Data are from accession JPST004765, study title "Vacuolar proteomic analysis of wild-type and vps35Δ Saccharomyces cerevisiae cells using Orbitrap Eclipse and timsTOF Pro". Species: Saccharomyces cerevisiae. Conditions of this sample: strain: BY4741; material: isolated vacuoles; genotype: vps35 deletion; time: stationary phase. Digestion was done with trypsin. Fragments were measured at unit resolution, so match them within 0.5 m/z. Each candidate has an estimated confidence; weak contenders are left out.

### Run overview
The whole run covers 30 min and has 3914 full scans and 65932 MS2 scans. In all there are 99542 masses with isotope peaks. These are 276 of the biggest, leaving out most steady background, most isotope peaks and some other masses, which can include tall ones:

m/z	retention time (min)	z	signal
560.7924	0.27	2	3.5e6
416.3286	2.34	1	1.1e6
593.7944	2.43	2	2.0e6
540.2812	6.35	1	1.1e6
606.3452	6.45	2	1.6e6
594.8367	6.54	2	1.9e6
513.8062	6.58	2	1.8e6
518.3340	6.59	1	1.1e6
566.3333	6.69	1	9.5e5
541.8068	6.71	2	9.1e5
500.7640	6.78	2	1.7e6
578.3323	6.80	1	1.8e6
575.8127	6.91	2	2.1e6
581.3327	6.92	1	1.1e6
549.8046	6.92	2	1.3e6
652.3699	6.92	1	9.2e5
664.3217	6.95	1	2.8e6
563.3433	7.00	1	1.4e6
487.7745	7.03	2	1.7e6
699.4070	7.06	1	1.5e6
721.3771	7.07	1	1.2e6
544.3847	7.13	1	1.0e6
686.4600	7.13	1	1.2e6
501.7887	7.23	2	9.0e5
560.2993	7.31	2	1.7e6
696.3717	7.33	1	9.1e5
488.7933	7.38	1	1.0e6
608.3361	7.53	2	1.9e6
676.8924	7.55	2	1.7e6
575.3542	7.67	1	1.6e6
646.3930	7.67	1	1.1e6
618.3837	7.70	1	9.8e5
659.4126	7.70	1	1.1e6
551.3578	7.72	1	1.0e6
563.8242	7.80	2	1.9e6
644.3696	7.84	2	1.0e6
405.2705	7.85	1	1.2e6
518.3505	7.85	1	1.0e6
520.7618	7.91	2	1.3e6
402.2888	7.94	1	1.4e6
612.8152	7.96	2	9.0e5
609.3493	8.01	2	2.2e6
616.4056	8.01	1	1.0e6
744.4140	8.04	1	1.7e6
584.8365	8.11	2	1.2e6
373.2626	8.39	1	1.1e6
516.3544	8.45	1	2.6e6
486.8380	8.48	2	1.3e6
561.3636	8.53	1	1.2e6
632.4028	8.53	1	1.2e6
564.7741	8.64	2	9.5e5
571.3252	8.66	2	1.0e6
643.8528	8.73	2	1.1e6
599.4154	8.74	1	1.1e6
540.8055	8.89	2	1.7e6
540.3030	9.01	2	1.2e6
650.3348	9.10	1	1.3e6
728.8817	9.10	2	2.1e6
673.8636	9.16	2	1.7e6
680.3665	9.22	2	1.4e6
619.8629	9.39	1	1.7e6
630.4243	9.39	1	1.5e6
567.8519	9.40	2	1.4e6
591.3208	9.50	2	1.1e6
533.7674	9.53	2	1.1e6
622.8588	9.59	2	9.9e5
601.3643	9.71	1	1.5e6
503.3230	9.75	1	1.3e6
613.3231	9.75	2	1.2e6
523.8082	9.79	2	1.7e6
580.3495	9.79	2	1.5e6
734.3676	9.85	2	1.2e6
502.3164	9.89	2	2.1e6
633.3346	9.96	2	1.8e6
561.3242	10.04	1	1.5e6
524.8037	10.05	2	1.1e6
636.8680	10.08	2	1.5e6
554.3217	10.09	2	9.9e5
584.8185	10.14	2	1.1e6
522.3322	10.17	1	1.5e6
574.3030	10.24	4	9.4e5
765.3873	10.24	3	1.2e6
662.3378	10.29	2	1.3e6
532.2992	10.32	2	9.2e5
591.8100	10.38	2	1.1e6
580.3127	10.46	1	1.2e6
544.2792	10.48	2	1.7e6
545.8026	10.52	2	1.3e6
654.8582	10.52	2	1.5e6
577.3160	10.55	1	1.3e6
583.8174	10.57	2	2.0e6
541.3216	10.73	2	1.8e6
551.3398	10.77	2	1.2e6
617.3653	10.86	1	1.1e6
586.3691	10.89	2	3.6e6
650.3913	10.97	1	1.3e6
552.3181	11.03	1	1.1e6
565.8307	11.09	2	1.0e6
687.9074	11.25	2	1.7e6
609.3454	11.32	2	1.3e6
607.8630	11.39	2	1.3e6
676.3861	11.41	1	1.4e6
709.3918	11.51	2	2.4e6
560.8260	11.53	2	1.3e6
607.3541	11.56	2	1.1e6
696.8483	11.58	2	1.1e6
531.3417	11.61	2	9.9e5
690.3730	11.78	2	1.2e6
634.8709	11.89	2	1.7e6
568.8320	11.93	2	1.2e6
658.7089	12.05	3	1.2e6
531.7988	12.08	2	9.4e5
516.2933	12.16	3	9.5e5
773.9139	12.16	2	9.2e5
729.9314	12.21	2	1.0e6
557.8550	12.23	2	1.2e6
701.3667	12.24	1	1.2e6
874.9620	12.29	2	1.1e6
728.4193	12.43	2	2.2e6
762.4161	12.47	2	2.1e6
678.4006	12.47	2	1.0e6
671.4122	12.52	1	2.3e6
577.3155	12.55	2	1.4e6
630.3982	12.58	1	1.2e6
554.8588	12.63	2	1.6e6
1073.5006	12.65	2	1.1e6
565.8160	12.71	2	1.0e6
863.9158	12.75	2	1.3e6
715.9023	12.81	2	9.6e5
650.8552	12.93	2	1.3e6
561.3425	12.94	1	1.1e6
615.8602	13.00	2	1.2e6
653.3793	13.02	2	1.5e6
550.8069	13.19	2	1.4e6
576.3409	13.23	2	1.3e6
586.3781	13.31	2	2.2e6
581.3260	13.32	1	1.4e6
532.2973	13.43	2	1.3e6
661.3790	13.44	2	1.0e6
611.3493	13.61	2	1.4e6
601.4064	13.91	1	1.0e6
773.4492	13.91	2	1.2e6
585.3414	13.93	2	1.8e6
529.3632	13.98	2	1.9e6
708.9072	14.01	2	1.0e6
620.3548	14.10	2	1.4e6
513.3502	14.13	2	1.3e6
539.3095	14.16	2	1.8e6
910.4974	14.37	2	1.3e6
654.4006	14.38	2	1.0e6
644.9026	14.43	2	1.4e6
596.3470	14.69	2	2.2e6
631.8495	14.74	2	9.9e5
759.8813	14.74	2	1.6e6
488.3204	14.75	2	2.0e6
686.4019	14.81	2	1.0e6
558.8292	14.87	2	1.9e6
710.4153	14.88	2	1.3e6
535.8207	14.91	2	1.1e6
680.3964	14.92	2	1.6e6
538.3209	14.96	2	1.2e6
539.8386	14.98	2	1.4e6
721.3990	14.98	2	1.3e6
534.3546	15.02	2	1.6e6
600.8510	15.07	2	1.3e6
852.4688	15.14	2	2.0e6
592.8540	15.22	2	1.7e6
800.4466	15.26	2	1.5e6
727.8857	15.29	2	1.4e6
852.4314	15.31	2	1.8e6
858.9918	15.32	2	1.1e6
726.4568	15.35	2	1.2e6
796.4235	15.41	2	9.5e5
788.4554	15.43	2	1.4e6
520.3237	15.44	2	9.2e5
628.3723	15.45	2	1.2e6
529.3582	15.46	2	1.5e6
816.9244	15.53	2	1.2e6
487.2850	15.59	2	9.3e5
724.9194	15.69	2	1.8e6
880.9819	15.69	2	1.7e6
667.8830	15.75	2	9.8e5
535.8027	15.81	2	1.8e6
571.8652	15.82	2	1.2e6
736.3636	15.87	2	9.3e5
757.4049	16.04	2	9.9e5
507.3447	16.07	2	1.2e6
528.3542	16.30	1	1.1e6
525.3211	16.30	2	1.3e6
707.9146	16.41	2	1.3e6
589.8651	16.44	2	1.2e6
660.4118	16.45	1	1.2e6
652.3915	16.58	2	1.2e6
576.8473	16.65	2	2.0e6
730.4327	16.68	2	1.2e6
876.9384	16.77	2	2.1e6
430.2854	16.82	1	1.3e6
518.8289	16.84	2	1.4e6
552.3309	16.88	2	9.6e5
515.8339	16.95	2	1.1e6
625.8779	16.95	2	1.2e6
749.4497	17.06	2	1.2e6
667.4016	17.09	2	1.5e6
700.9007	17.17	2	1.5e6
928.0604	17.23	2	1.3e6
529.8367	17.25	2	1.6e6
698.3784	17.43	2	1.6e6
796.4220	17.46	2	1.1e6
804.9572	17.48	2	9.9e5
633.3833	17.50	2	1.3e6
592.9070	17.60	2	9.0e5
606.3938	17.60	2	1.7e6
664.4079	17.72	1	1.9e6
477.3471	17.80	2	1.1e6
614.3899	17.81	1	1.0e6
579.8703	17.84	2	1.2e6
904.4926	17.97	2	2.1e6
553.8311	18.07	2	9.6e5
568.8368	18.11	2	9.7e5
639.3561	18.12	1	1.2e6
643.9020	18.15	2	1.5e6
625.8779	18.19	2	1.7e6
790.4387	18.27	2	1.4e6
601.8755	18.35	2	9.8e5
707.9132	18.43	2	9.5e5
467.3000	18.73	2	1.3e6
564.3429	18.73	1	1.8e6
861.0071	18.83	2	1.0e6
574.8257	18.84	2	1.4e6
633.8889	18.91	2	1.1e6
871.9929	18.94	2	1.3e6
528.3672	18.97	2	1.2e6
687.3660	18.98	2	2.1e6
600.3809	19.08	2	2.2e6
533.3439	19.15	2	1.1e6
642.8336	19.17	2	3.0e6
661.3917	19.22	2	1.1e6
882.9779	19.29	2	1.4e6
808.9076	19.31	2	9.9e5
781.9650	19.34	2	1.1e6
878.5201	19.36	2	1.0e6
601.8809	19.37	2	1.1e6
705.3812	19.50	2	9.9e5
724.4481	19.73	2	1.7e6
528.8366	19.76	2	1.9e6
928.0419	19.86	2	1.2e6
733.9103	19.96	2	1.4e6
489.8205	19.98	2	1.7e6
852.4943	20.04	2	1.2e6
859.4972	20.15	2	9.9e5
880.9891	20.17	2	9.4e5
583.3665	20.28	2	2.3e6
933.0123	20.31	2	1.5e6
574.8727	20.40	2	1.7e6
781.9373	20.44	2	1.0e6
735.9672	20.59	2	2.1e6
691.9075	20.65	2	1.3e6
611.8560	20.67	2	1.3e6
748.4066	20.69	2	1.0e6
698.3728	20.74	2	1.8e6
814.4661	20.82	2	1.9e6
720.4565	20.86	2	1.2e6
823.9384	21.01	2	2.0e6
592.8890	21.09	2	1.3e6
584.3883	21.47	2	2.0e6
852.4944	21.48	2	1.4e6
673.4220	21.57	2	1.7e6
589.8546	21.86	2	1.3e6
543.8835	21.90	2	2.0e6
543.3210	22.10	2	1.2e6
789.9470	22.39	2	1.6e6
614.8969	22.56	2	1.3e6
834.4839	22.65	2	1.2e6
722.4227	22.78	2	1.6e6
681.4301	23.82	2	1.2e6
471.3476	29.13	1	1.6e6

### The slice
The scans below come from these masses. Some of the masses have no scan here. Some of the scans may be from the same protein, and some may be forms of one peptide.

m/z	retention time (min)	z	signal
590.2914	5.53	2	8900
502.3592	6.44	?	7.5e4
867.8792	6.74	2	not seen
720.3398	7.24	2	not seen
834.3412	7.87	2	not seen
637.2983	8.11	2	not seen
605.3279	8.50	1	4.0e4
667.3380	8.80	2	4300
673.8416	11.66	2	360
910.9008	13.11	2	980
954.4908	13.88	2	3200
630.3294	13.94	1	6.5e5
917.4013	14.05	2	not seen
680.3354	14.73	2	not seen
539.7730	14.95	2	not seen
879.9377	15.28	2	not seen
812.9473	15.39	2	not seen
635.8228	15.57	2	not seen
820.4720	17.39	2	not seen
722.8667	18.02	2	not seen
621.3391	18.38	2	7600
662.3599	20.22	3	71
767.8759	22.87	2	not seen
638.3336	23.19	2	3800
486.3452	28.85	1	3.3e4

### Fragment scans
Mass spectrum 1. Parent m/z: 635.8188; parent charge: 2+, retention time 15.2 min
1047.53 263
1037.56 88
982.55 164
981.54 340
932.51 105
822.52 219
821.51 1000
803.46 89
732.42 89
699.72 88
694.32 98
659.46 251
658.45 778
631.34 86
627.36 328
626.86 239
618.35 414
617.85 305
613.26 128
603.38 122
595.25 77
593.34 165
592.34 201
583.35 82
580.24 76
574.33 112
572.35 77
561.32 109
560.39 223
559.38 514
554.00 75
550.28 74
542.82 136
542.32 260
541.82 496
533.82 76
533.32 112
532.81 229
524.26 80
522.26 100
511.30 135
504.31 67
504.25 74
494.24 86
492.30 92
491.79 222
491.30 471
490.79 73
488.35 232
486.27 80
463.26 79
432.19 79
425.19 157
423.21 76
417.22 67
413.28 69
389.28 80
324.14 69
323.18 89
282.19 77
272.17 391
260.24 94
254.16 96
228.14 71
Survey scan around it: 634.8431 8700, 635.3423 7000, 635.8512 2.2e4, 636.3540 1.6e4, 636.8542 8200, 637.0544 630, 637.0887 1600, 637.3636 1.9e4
Peak assignments: [(260.24, "y2"), (272.17, "b3-H2O"), (432.19, "b4-H2O"), (488.35, "y4"), (491.30, "y8(2+)"), (541.82, "y9(2+)"), (559.38, "y5"), (560.39, "y5+i"), (592.34, "y10(2+)"), (595.25, "b5-H2O"), (613.26, "b5"), (626.86, "precursor-H2O(2+)"), (658.45, "y6"), (659.46, "y6+i"), (694.32, "b6-H2O"), (803.46, "y7-H2O"), (821.51, "y7"), (822.52, "y7+i"), (981.54, "y8"), (982.55, "y8+i")]
Candidate: STTC(+57.02)YVAEVIK (near certain, 99%)
Source protein: Membrane-anchored lipid-binding protein LAM5 (LAM5, P43560)

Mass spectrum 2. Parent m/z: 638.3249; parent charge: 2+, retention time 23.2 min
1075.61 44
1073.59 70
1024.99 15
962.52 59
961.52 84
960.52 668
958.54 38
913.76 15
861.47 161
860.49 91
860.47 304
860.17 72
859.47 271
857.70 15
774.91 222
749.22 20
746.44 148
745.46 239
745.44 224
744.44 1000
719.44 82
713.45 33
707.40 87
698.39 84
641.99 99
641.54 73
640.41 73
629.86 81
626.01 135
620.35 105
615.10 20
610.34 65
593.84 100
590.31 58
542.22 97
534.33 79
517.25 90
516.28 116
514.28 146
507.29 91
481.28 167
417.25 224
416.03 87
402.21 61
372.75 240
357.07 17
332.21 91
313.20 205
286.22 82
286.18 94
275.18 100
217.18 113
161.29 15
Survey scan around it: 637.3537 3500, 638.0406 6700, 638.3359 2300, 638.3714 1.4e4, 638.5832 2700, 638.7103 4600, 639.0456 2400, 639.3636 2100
Peak assignments: [(372.75, "y6(2+)"), (417.25, "b4"), (514.28, "b5-H2O"), (516.28, "y4"), (593.84, "y10-H2O(2+)"), (744.44, "y6"), (745.44, "y6+i"), (859.47, "y7"), (960.52, "y8"), (961.52, "y8+i")]
Candidate: AMITDPMDLLR (near certain, 99%)
Source protein: Chromatin assembly factor 1 subunit A (RLF2, Q12495)

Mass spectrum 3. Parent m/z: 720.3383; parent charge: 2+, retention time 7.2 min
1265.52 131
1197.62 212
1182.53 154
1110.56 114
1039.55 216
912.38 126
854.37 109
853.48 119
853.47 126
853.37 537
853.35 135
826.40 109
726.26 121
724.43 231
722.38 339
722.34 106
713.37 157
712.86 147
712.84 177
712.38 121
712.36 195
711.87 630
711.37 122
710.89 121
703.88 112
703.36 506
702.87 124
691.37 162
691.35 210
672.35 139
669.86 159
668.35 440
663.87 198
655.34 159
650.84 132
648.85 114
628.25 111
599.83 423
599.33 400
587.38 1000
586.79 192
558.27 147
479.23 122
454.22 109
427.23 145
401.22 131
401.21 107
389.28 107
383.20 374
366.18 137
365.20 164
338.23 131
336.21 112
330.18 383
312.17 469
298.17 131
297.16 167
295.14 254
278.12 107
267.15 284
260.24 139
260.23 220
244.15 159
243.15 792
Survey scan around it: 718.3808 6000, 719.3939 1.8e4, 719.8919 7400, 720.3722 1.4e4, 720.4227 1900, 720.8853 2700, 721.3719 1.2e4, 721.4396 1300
Peak assignments: [(243.15, "b2"), (260.23, "y2"), (312.17, "b3-H2O"), (330.18, "b3"), (383.20, "b4-H2O"), (389.28, "y3"), (401.22, "b4"), (427.23, "y7(2+) or b8(2+)"), (454.22, "b5-H2O"), (587.38, "y5"), (599.33, "y11(2+)"), (711.37, "precursor-H2O(2+)"), (724.43, "y6"), (853.35, "b8"), (853.47, "y7"), (1039.55, "y9"), (1110.56, "y10"), (1197.62, "y11")]
Candidate: NQSAADEHPTEIK (near certain, 99%)
Source protein: Membrane-anchored lipid-binding protein LAM5 (LAM5, P43560)

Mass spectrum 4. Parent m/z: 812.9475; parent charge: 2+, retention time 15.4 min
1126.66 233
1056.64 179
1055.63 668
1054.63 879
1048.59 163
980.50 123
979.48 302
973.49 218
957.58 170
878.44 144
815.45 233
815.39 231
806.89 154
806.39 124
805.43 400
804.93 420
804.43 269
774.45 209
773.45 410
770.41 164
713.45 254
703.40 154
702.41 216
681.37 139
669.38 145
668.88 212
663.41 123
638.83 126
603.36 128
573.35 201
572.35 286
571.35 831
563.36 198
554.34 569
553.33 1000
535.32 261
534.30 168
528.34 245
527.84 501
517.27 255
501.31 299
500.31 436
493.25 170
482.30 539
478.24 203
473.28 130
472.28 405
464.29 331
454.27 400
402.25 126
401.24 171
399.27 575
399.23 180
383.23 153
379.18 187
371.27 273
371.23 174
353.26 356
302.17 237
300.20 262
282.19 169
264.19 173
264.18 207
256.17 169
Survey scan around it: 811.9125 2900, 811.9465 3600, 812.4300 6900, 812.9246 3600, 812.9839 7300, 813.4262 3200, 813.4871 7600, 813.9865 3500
Peak assignments: [(282.19, "b3-H2O"), (300.20, "b3"), (371.27, "a4"), (399.27, "b4"), (472.28, "a5"), (482.30, "b5-H2O"), (500.31, "b5"), (527.84, "y10(2+)"), (553.33, "b6-H2O"), (563.36, "y11(2+)"), (571.35, "b6"), (572.35, "b6+i"), (573.35, "y5"), (663.41, "y13(2+)"), (702.41, "y6"), (773.45, "y7"), (774.45, "y7+i"), (804.93, "precursor-NH3(2+)"), (957.58, "y9"), (1054.63, "y10"), (1055.63, "y10+i")]
Candidate: EAVVTAPAIAEQQGLK (near certain, 99%)
Source protein: Membrane-anchored lipid-binding protein LAM5 (LAM5, P43560)

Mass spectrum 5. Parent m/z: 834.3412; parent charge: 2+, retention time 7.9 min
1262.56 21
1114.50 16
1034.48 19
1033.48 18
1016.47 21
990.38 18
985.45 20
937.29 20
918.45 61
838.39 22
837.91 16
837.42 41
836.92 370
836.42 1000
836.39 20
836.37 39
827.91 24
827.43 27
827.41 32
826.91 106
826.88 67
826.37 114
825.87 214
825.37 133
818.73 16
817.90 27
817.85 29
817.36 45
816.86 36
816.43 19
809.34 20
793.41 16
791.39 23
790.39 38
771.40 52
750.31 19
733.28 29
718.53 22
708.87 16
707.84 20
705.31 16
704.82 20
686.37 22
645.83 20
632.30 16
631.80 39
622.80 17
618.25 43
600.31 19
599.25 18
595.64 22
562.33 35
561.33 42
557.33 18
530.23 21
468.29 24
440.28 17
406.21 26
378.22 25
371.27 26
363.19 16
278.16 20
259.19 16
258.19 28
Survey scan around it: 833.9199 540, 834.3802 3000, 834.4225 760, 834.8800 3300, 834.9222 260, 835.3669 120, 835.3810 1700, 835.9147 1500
Peak assignments: [(258.19, "y2-H2O"), (371.27, "y3-H2O"), (378.22, "a3"), (406.21, "b3"), (561.33, "y5"), (618.25, "b5-NH3"), (631.80, "y12(2+)"), (733.28, "b6-NH3"), (825.37, "precursor-H2O(2+)"), (918.45, "y9"), (1016.47, "y10-NH3")]
Candidate: QNYNDDGANDGDIEK (very likely, 90%)
Source protein: GTPase-activating protein SAC7 (SAC7, P17121)

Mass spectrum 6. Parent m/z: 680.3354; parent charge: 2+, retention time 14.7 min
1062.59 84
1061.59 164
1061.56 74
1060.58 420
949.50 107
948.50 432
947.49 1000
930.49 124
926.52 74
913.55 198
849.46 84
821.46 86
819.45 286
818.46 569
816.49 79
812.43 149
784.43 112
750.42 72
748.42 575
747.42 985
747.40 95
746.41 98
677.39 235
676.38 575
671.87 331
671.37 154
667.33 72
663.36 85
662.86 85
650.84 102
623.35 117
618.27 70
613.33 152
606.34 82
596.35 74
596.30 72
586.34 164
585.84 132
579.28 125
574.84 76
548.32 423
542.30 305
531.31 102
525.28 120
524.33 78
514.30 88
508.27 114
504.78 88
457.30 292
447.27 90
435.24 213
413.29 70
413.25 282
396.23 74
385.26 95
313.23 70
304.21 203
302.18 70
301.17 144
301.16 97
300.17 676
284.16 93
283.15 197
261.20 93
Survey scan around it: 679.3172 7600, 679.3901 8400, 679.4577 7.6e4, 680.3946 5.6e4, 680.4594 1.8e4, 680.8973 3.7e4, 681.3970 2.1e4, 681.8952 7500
Peak assignments: [(283.15, "b3-NH3"), (300.17, "b3"), (304.21, "y2"), (385.26, "a4"), (396.23, "b4-NH3"), (413.25, "b4"), (435.24, "y3"), (514.30, "a5"), (524.33, "b5-H2O"), (525.28, "b5-NH3"), (542.30, "b5"), (548.32, "y4"), (596.35, "b6-NH3"), (613.33, "b6"), (623.35, "y11(2+)"), (667.33, "b7-NH3"), (671.37, "precursor-H2O(2+)"), (676.38, "y5"), (677.39, "y5+i"), (747.42, "y6"), (748.42, "y6+i"), (784.43, "a8"), (812.43, "b8"), (818.46, "y7"), (819.45, "y7+i"), (930.49, "y8-NH3"), (947.49, "y8"), (948.50, "y8+i"), (1060.58, "y9"), (1061.56, "y9+i")]
Candidate: NGQLEAAQLMER (near certain, 99%)
Source protein: Membrane-anchored lipid-binding protein LAM5 (LAM5, P43560)

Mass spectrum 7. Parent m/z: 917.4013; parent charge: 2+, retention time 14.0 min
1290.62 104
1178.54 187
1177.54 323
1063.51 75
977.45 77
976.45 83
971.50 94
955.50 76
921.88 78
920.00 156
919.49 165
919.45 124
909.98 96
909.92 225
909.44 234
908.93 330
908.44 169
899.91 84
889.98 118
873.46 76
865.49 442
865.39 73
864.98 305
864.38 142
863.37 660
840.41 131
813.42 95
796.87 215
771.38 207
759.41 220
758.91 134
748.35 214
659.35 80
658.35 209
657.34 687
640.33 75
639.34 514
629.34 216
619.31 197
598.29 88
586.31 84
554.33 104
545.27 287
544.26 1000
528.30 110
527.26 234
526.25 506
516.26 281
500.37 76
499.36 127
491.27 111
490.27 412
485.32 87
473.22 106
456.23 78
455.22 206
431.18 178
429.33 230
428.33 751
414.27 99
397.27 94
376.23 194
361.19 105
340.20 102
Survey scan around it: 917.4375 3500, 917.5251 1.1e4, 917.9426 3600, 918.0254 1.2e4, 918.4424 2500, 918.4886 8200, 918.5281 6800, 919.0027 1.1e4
Peak assignments: [(340.20, "b3-H2O"), (376.23, "y3"), (455.22, "b4-H2O"), (473.22, "b4"), (490.27, "y4"), (491.27, "y4+i"), (516.26, "a5"), (526.25, "b5-H2O"), (527.26, "b5-H2O+i"), (544.26, "b5"), (545.27, "b5+i"), (619.31, "y5"), (629.34, "a6"), (639.34, "b6-H2O"), (657.34, "b6"), (658.35, "b6+i"), (748.35, "y6"), (771.38, "b7"), (840.41, "b8-H2O"), (863.37, "y7"), (864.38, "y7+i"), (908.44, "precursor-H2O(2+)"), (971.50, "b9"), (976.45, "y8"), (1063.51, "y9"), (1177.54, "y10"), (1178.54, "y10+i"), (1290.62, "y11")]
Candidate: EIDDAINSIDEENNDK (near certain, 99%)
Source protein: Membrane-anchored lipid-binding protein LAM5 (LAM5, P43560)

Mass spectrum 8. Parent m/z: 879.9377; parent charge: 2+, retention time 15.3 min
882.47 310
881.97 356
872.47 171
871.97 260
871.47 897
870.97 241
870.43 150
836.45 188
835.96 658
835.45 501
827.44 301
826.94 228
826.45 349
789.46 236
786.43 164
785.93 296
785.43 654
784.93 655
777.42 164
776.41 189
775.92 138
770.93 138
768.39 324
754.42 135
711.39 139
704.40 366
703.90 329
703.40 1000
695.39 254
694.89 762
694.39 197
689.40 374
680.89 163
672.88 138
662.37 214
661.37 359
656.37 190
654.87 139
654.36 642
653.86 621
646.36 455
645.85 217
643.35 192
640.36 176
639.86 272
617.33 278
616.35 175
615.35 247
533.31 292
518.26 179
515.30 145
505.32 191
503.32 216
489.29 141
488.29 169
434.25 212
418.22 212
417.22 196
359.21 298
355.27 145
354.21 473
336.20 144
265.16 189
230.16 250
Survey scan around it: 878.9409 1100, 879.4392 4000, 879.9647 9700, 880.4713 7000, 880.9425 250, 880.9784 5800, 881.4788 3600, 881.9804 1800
Peak assignments: [(230.16, "b2"), (336.20, "y3-H2O"), (354.21, "y3"), (355.27, "y3+i"), (359.21, "b3-H2O"), (417.22, "b4-NH3"), (434.25, "b4"), (505.32, "a5"), (515.30, "b5-H2O"), (533.31, "b5"), (643.35, "b6-H2O"), (661.37, "b6"), (789.46, "b7"), (870.97, "precursor-H2O(2+)")]
Candidate: QTFGVQKPEQYVYTA (near certain, 99%)
Source protein: Myosin-5 (MYO5, Q04439)

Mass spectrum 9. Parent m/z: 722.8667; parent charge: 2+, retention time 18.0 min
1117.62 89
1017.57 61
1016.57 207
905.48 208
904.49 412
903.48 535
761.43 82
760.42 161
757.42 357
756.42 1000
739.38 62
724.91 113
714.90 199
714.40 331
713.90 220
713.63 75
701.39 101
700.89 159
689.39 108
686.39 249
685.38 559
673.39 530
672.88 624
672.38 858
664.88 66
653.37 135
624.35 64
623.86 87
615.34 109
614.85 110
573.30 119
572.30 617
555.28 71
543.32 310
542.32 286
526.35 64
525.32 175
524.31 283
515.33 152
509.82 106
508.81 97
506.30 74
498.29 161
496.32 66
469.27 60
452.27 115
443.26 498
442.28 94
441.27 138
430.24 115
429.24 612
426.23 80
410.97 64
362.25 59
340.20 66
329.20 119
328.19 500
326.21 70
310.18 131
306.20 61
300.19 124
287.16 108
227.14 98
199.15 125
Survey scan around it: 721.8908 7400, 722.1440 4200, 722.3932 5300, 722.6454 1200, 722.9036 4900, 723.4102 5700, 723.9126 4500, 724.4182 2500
Peak assignments: [(199.15, "b2"), (300.19, "a3"), (306.20, "y2"), (310.18, "b3-H2O"), (328.19, "b3"), (426.23, "y3-NH3"), (429.24, "b4"), (430.24, "b4+i"), (443.26, "y3"), (452.27, "y7(2+)"), (508.81, "y8(2+)"), (524.31, "b5-H2O"), (542.32, "b5"), (555.28, "y4-NH3"), (572.30, "y4"), (573.30, "y4+i"), (623.86, "y10(2+)"), (672.38, "y11(2+)"), (685.38, "y5"), (686.39, "y5+i"), (689.39, "b6"), (713.90, "precursor-H2O(2+)"), (739.38, "y6-NH3"), (756.42, "y6"), (757.42, "y6+i"), (760.42, "b7"), (761.43, "b7+i"), (903.48, "y7"), (1016.57, "y8"), (1017.57, "y8+i"), (1117.62, "y9")]
Candidate: TPETLFALEHMR (near certain, 99%)
Source protein: Myosin-5 (MYO5, Q04439)

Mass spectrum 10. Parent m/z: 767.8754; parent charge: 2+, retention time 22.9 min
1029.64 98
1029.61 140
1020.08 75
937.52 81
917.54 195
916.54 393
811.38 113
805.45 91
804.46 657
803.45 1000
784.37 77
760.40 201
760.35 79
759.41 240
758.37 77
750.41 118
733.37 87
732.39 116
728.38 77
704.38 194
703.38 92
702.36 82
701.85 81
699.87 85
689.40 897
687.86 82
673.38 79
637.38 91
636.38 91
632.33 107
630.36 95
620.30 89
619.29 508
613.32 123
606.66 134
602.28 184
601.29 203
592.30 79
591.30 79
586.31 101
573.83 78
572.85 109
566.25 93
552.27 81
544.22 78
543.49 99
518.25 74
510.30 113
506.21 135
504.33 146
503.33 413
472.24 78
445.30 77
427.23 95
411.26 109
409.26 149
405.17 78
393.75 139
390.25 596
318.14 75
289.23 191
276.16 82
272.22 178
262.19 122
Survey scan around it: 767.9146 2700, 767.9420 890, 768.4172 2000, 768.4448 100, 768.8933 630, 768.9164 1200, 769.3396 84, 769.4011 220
Peak assignments: [(262.19, "y2"), (276.16, "b3"), (390.25, "y3"), (503.33, "y4"), (504.33, "y4+i"), (506.21, "b5"), (572.85, "y9(2+)"), (591.30, "a6"), (601.29, "b6-H2O"), (619.29, "b6"), (620.30, "b6+i"), (630.36, "y10(2+)"), (689.40, "y5"), (704.38, "a7"), (732.39, "b7"), (803.45, "y6"), (804.46, "y6+i"), (916.54, "y7"), (917.54, "y7+i"), (1029.61, "y8")]
Candidate: TSSDDLLNWLQSR (near certain, 99%)
Source protein: Chromatin assembly factor 1 subunit A (RLF2, Q12495)

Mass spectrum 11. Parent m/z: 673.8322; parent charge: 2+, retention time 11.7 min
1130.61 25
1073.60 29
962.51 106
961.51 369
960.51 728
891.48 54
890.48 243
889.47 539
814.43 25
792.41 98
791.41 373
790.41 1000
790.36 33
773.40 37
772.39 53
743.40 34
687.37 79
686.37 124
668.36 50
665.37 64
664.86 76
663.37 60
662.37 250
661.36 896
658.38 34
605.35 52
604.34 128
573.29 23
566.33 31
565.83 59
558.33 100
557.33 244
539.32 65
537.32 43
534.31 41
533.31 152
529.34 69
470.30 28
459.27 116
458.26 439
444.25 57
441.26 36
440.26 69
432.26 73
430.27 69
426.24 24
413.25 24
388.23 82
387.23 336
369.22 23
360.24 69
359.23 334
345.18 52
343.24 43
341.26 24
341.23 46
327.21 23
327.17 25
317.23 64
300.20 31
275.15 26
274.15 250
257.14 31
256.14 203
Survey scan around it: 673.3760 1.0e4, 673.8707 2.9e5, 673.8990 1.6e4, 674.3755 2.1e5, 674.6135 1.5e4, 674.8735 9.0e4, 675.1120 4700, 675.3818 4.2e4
Peak assignments: [(369.22, "y3-H2O"), (387.23, "y3"), (388.23, "y3+i"), (430.27, "a3"), (440.26, "b3-H2O"), (458.26, "b3"), (459.27, "b3+i"), (534.31, "y4"), (662.37, "y5"), (663.37, "y5+i"), (664.86, "precursor-H2O(2+)"), (668.36, "b6-NH3"), (814.43, "y7-H2O"), (889.47, "y8"), (890.48, "y8+i"), (960.51, "b8"), (961.51, "b8+i")]
Candidate: DRWGGLQFDPR (very likely, 90%)
Source protein: Proteasome activator BLM10 (BLM10, P43583)

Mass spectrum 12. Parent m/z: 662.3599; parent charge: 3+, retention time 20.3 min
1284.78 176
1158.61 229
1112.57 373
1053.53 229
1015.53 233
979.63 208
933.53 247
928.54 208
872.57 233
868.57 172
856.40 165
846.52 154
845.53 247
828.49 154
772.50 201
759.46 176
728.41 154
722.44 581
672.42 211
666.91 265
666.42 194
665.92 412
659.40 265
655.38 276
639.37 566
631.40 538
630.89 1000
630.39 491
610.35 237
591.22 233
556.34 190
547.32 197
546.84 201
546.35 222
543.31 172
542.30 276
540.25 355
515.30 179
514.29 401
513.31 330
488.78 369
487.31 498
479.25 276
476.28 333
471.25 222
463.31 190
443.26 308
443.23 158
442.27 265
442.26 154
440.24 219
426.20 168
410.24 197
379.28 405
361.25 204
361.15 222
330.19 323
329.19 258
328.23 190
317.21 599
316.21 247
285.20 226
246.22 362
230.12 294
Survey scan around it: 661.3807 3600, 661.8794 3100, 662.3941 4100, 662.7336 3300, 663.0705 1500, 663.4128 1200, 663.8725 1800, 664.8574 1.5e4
Peak assignments: [(246.22, "y2"), (328.23, "b3"), (330.19, "y6(2+)"), (361.15, "y3"), (426.20, "b4-NH3"), (443.26, "b4"), (542.30, "b5"), (546.35, "y9(2+)"), (630.39, "y11(2+)"), (655.38, "b6"), (659.40, "y6"), (665.92, "y12(2+)"), (722.44, "y13(2+)"), (828.49, "y7-NH3"), (845.53, "y7"), (846.52, "y7+i")]
Candidate: NVNDVIAPAFVK(+58.01)ANIDVK (likely, 75%)
Source protein: Enolase 1 (ENO1, P00924), if the peptide is right

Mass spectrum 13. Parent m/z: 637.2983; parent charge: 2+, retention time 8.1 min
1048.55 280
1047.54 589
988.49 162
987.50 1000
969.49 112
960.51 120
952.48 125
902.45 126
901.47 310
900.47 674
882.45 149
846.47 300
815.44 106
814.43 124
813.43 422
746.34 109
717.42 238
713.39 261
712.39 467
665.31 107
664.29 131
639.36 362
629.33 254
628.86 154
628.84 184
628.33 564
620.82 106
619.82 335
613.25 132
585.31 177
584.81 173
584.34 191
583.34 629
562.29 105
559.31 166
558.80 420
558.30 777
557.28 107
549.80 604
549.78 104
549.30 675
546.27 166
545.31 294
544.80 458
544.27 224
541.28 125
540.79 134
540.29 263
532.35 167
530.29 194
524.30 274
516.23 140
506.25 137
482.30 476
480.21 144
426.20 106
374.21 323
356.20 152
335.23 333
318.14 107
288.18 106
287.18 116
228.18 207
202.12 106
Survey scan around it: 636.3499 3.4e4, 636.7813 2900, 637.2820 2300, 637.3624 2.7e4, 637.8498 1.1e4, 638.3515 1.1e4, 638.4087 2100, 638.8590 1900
Peak assignments: [(287.18, "b3"), (335.23, "y3"), (356.20, "b4-H2O"), (374.21, "b4"), (482.30, "y4"), (544.27, "b6-H2O"), (545.31, "b6-NH3"), (558.30, "y10(2+)"), (562.29, "b6"), (583.34, "y5"), (584.34, "y5+i"), (628.33, "precursor-H2O(2+)"), (712.39, "y6"), (713.39, "y6+i"), (813.43, "y7"), (814.43, "y7+i"), (882.45, "y8-H2O"), (900.47, "y8"), (901.47, "y8+i"), (969.49, "y9-H2O"), (987.50, "y9"), (988.49, "y9+i")]
Candidate: SAQSSTETFTSK (near certain, 99%)
Source protein: Oxysterol-binding protein homolog 3 (OSH3, P38713)

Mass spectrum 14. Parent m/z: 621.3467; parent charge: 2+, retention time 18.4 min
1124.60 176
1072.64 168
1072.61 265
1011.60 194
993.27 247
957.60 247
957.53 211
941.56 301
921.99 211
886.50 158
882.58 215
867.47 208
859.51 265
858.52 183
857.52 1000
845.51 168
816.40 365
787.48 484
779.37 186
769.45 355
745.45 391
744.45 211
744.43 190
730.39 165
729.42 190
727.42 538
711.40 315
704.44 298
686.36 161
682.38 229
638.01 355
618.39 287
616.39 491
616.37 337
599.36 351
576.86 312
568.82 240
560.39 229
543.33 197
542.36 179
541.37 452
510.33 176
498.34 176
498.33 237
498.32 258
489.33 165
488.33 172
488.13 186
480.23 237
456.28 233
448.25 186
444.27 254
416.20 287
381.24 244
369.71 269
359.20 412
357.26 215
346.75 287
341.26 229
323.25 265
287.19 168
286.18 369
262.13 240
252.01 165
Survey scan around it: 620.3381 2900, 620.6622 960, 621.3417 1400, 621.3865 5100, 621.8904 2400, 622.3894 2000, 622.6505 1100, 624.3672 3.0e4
Peak assignments: [(286.18, "b3"), (357.26, "y3"), (480.23, "b5-H2O"), (488.33, "y4"), (498.32, "b5"), (599.36, "y5-NH3"), (616.39, "y5"), (727.42, "y6-NH3"), (744.45, "y6"), (857.52, "y7"), (858.52, "y7+i"), (867.47, "b8-H2O")]
Candidate: AVDVLQQMPLK (near certain, 99%)
Source protein: Chromatin assembly factor 1 subunit A (RLF2, Q12495)

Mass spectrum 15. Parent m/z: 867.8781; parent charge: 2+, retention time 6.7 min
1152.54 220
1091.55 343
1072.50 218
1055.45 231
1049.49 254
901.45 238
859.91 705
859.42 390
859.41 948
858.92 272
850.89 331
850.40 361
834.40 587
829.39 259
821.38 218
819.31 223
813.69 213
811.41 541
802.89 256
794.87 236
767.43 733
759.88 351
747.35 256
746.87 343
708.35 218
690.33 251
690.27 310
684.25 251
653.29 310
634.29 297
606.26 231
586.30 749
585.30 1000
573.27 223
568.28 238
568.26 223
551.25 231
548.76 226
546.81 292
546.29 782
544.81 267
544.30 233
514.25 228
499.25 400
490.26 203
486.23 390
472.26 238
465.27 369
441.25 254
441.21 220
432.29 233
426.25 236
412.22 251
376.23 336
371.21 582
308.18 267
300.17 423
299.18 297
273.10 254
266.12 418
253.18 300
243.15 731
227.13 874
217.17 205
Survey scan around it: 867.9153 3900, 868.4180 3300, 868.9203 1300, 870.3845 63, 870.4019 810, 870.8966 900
Peak assignments: [(243.15, "b2"), (300.17, "b3"), (371.21, "b4"), (376.23, "y4"), (472.26, "y5-H2O"), (486.23, "b5"), (490.26, "y5"), (568.28, "b6-NH3"), (585.30, "b6"), (746.87, "y15(2+)"), (834.40, "y8"), (858.92, "precursor-H2O(2+)"), (901.45, "b9"), (1049.49, "y10")]
Candidate: NQGADVTNTTQDNGGDK (near certain, 99%)
Source protein: Condensin complex subunit 1 (YCS4, Q06156)

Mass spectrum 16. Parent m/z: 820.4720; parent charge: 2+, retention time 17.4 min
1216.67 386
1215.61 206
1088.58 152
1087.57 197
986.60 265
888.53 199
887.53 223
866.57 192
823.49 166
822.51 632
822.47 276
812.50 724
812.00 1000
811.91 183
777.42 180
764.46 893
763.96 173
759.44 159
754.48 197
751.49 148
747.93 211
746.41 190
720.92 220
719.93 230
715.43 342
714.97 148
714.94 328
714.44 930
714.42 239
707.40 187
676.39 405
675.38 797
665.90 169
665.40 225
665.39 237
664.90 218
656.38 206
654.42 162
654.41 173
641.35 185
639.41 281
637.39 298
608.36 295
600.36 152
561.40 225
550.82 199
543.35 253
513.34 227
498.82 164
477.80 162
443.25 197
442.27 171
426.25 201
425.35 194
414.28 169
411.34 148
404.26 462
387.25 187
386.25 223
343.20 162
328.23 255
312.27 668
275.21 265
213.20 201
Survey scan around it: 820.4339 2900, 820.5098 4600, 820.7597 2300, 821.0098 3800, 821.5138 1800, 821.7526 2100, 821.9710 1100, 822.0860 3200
Peak assignments: [(213.20, "b2"), (275.21, "y2"), (312.27, "b3"), (386.25, "y3-H2O"), (404.26, "y3"), (425.35, "b4"), (550.82, "y9(2+)"), (608.36, "y10(2+)"), (637.39, "b6-NH3"), (654.41, "b6"), (664.90, "y11(2+)"), (675.38, "y5"), (676.39, "y5+i"), (714.44, "y12(2+)"), (763.96, "y13(2+)"), (866.57, "b8"), (887.53, "y7"), (986.60, "y8"), (1215.61, "y10")]
Candidate: LVVLDNVIVRDEQK (near certain, 99%)
Source protein: mRNA export factor MEX67 (MEX67, Q99257)

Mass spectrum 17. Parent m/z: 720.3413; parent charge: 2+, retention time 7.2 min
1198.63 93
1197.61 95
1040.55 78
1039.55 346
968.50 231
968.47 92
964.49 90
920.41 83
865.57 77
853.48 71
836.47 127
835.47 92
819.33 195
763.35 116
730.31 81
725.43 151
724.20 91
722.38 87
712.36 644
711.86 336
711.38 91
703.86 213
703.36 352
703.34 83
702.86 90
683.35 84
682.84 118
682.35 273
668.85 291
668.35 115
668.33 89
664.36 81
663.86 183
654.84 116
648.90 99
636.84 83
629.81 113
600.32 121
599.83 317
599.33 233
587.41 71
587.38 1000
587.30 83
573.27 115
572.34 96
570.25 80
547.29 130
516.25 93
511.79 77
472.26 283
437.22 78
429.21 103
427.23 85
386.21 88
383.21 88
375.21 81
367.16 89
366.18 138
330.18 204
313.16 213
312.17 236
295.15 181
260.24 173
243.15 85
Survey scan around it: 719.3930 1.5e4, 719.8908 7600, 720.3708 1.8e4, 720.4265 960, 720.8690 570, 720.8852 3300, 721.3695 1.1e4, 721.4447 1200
Same precursor as scan 3 and at about the same time. The peaks in common include that scan's b2, b3, y2, y5, y9, y11 and y11(2+).
Peak assignments: [(243.15, "b2"), (260.24, "y2"), (312.17, "b3-H2O"), (330.18, "b3"), (383.21, "b4-H2O"), (427.23, "y7(2+) or b8(2+)"), (472.26, "b5"), (570.25, "b6-NH3"), (587.38, "y5"), (599.33, "y11(2+)"), (711.38, "precursor-H2O(2+)"), (968.50, "y8"), (1039.55, "y9"), (1040.55, "y9+i"), (1197.61, "y11")]
Candidate: NQSAADEHPTEIK (near certain, 99%)
Source protein: Membrane-anchored lipid-binding protein LAM5 (LAM5, P43560)

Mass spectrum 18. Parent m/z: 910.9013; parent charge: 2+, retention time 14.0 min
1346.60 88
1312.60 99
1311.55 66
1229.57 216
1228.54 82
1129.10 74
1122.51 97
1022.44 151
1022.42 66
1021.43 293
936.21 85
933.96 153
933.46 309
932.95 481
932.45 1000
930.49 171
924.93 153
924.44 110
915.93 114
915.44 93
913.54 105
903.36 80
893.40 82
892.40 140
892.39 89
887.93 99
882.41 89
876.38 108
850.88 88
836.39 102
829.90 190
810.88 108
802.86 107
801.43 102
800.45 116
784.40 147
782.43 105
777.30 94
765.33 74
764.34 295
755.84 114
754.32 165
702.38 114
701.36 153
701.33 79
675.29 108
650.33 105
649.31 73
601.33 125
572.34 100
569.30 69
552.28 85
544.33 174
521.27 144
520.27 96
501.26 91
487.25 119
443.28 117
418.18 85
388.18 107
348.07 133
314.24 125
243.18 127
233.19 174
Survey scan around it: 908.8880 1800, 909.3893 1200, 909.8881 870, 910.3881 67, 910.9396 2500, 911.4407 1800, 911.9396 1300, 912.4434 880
Peak assignments: [(314.24, "b3"), (443.28, "b4"), (520.27, "y4"), (544.33, "a5"), (572.34, "b5"), (649.31, "y5"), (701.36, "b6"), (754.32, "y12(2+)"), (764.34, "y6"), (765.33, "y6+i"), (782.43, "b7-H2O"), (800.45, "b7"), (810.88, "y13(2+)"), (892.40, "y7"), (893.40, "y7+i"), (1021.43, "y8"), (1022.42, "y8+i")]
Candidate: SLIEEEVEQDEGQC(+57.02)R (near certain, 99%)
Source protein: Condensin complex subunit 1 (YCS4, Q06156)

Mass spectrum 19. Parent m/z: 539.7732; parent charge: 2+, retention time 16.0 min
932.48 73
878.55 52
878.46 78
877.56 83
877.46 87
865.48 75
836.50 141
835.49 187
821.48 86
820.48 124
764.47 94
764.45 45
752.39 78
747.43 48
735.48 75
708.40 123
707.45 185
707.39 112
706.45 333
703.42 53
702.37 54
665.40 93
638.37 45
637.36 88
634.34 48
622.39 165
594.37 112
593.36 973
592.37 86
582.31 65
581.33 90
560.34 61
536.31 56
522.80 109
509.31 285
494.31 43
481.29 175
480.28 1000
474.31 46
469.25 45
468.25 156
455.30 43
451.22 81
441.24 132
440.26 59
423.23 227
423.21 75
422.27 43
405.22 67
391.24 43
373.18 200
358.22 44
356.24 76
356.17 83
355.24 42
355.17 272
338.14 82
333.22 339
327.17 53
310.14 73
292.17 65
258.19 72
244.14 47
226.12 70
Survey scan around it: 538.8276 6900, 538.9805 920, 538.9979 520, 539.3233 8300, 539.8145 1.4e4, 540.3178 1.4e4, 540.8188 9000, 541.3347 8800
Peak assignments: [(226.12, "b2-H2O"), (244.14, "b2"), (258.19, "y2-H2O"), (333.22, "y3"), (355.17, "b3-H2O"), (373.18, "b3"), (468.25, "b4-H2O"), (480.28, "y4"), (481.29, "y4+i"), (581.33, "b5-H2O"), (593.36, "y5"), (594.37, "y5+i"), (706.45, "y6"), (707.39, "y6+i"), (835.49, "y7")]
Candidate: ENELLFGEK (near certain, 99%)
Source protein: Condensin complex subunit 1 (YCS4, Q06156)

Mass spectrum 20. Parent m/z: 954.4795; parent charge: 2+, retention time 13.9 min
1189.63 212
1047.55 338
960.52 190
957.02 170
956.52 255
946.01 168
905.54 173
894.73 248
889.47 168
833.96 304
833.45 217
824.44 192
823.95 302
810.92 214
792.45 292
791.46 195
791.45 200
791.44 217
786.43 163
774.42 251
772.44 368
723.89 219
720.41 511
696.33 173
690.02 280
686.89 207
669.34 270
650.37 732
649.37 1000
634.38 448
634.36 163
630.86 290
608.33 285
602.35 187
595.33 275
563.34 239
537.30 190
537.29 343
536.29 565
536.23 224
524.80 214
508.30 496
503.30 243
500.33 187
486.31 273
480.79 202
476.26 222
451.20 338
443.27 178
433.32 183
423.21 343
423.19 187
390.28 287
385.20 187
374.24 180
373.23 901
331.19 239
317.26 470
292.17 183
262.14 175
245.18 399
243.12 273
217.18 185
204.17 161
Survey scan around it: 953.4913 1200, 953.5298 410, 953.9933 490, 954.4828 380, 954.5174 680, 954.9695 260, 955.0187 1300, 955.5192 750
Peak assignments: [(204.17, "y2"), (217.18, "a2"), (245.18, "b2"), (317.26, "y3"), (373.23, "b3"), (374.24, "b3+i"), (508.30, "a4"), (536.29, "b4"), (634.38, "y6"), (649.37, "b5"), (686.89, "y14(2+)"), (720.41, "b6"), (774.42, "b7-NH3"), (791.44, "b7")]
Candidate: IMQYIAAASSTHTESIGK (near certain, 99%)
Source protein: Myosin-5 (MYO5, Q04439)

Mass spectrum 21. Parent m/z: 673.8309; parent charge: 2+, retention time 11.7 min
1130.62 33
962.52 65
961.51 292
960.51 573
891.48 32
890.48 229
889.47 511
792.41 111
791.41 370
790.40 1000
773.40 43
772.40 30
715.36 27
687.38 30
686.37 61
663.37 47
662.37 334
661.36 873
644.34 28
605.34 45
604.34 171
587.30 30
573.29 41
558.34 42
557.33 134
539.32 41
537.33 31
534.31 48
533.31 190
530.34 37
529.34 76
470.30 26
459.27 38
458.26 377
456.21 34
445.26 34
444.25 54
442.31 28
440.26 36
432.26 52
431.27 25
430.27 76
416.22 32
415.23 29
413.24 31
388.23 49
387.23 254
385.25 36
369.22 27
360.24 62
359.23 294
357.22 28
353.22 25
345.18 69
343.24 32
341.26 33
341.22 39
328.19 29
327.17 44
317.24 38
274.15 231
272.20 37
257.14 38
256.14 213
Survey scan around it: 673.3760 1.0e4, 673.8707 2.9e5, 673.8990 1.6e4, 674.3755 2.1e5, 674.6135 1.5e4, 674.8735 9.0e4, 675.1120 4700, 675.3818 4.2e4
The same precursor as scan 11 and at about the same time. Shared peaks include scan 11's b3, b8, y3, y4, y5 and y8.
Peak assignments: [(369.22, "y3-H2O"), (387.23, "y3"), (430.27, "a3"), (440.26, "b3-H2O"), (458.26, "b3"), (459.27, "b3+i"), (534.31, "y4"), (644.34, "y5-H2O"), (662.37, "y5"), (663.37, "y5+i"), (889.47, "y8"), (890.48, "y8+i"), (960.51, "b8"), (961.51, "b8+i")]
Candidate: DRWGGLQFDPR (very likely, 90%)
Source protein: Proteasome activator BLM10 (BLM10, P43583)

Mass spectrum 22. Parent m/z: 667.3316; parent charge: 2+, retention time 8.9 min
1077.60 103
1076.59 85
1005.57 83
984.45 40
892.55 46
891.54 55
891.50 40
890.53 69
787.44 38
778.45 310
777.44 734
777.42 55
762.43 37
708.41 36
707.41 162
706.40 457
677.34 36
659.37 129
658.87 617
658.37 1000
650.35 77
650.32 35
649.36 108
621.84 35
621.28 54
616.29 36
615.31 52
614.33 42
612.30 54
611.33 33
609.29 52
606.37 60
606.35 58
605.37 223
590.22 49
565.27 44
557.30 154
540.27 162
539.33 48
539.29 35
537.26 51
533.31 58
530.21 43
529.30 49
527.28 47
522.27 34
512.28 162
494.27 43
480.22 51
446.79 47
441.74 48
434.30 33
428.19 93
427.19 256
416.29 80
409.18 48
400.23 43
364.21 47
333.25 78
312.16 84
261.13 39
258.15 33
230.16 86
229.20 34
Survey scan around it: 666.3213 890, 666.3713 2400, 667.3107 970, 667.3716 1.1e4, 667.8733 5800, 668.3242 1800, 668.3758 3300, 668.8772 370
Peak assignments: [(229.20, "y2-NH3"), (230.16, "a2"), (258.15, "b2"), (312.16, "b3-NH3"), (333.25, "y3"), (427.19, "b4-NH3"), (428.19, "b4-NH3+i"), (434.30, "y4"), (529.30, "a5"), (539.33, "b5-H2O"), (540.27, "b5-NH3"), (557.30, "b5"), (605.37, "y6"), (606.35, "y6+i"), (611.33, "b6-NH3"), (658.37, "precursor-H2O(2+)"), (706.40, "y7"), (707.41, "y7+i"), (777.44, "y8"), (778.45, "y8+i"), (890.53, "y9"), (891.50, "y9+i"), (984.45, "b10-NH3"), (1005.57, "y10"), (1076.59, "y11")]
Candidate: QEADIATGNTSVK (near certain, 99%)
Source protein: Transcription factor IIIB 70 kDa subunit (BRF1, P29056)

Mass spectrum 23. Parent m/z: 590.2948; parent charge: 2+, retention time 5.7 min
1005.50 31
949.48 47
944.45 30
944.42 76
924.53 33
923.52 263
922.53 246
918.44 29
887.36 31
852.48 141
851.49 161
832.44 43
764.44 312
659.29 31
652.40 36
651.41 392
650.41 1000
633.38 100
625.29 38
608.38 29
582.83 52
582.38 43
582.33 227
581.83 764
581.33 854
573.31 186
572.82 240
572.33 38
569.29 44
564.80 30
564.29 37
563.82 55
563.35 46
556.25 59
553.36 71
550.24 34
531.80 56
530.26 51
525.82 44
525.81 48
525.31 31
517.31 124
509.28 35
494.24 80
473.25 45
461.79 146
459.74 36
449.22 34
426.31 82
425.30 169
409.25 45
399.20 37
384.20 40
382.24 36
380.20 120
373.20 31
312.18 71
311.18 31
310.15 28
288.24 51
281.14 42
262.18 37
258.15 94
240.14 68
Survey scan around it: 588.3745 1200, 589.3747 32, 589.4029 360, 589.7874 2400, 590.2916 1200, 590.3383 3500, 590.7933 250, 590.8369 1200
Peak assignments: [(240.14, "b2-H2O"), (258.15, "b2"), (288.24, "y2"), (311.18, "b3-H2O"), (312.18, "b3-NH3"), (399.20, "b4-NH3"), (425.30, "y3"), (461.79, "y8(2+)"), (525.81, "y9(2+)"), (530.26, "b5"), (553.36, "y4"), (581.33, "precursor-H2O(2+)"), (633.38, "y5-NH3"), (650.41, "y5"), (651.41, "y5+i"), (764.44, "y6"), (851.49, "y7"), (922.53, "y8"), (1005.50, "b9")]
Candidate: EQASNPQHIR (near certain, 99%)
Source protein: Importin beta-like protein KAP120 (KAP120, Q02932)

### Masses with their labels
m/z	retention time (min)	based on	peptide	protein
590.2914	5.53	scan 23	EQASNPQHIR	KAP120
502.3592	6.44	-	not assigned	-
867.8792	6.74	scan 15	NQGADVTNTTQDNGGDK	YCS4
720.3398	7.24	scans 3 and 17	NQSAADEHPTEIK	LAM5
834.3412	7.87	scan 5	QNYNDDGANDGDIEK	SAC7
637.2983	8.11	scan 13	SAQSSTETFTSK	OSH3
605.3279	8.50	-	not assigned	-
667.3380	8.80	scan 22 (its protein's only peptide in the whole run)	QEADIATGNTSVK	BRF1 (rests on one peptide)
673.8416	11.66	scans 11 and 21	DRWGGLQFDPR	BLM10
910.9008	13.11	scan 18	SLIEEEVEQDEGQC(+57.02)R	YCS4
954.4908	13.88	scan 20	IMQYIAAASSTHTESIGK	MYO5
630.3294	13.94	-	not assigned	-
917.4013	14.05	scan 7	EIDDAINSIDEENNDK	LAM5
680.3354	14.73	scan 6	NGQLEAAQLMER	LAM5
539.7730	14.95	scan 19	ENELLFGEK	YCS4
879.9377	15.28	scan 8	QTFGVQKPEQYVYTA	MYO5
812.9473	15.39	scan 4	EAVVTAPAIAEQQGLK	LAM5
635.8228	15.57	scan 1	STTC(+57.02)YVAEVIK	LAM5
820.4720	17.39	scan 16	LVVLDNVIVRDEQK	MEX67
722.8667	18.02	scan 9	TPETLFALEHMR	MYO5
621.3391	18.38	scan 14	AVDVLQQMPLK	RLF2
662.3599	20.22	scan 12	NVNDVIAPAFVK(+58.01)ANIDVK (uncertain)	ENO1, if the peptide is right
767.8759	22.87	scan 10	TSSDDLLNWLQSR	RLF2
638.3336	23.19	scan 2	AMITDPMDLLR	RLF2
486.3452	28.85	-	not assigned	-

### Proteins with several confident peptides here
- Scans 1, 3, 4, 6, 7 and 17: 5 peptides of Membrane-anchored lipid-binding protein LAM5 (LAM5, P43560). These scans cover residues 65-77, 328-343, 484-494, 561-572 and 615-630 of its 674 residues.
- Scans 2, 10 and 14: 3 peptides of Chromatin assembly factor 1 subunit A (RLF2, Q12495). These scans cover residues 294-306, 318-328 and 522-532 of its 606 residues.
- Scans 8, 9 and 20: 3 peptides of Myosin-5 (MYO5, Q04439). These scans cover residues 142-159, 243-257 and 703-714 of its 1219 residues.
- Scans 15, 18 and 19: 3 peptides of Condensin complex subunit 1 (YCS4, Q06156). These scans cover residues 475-489, 884-900 and 922-930 of its 1176 residues.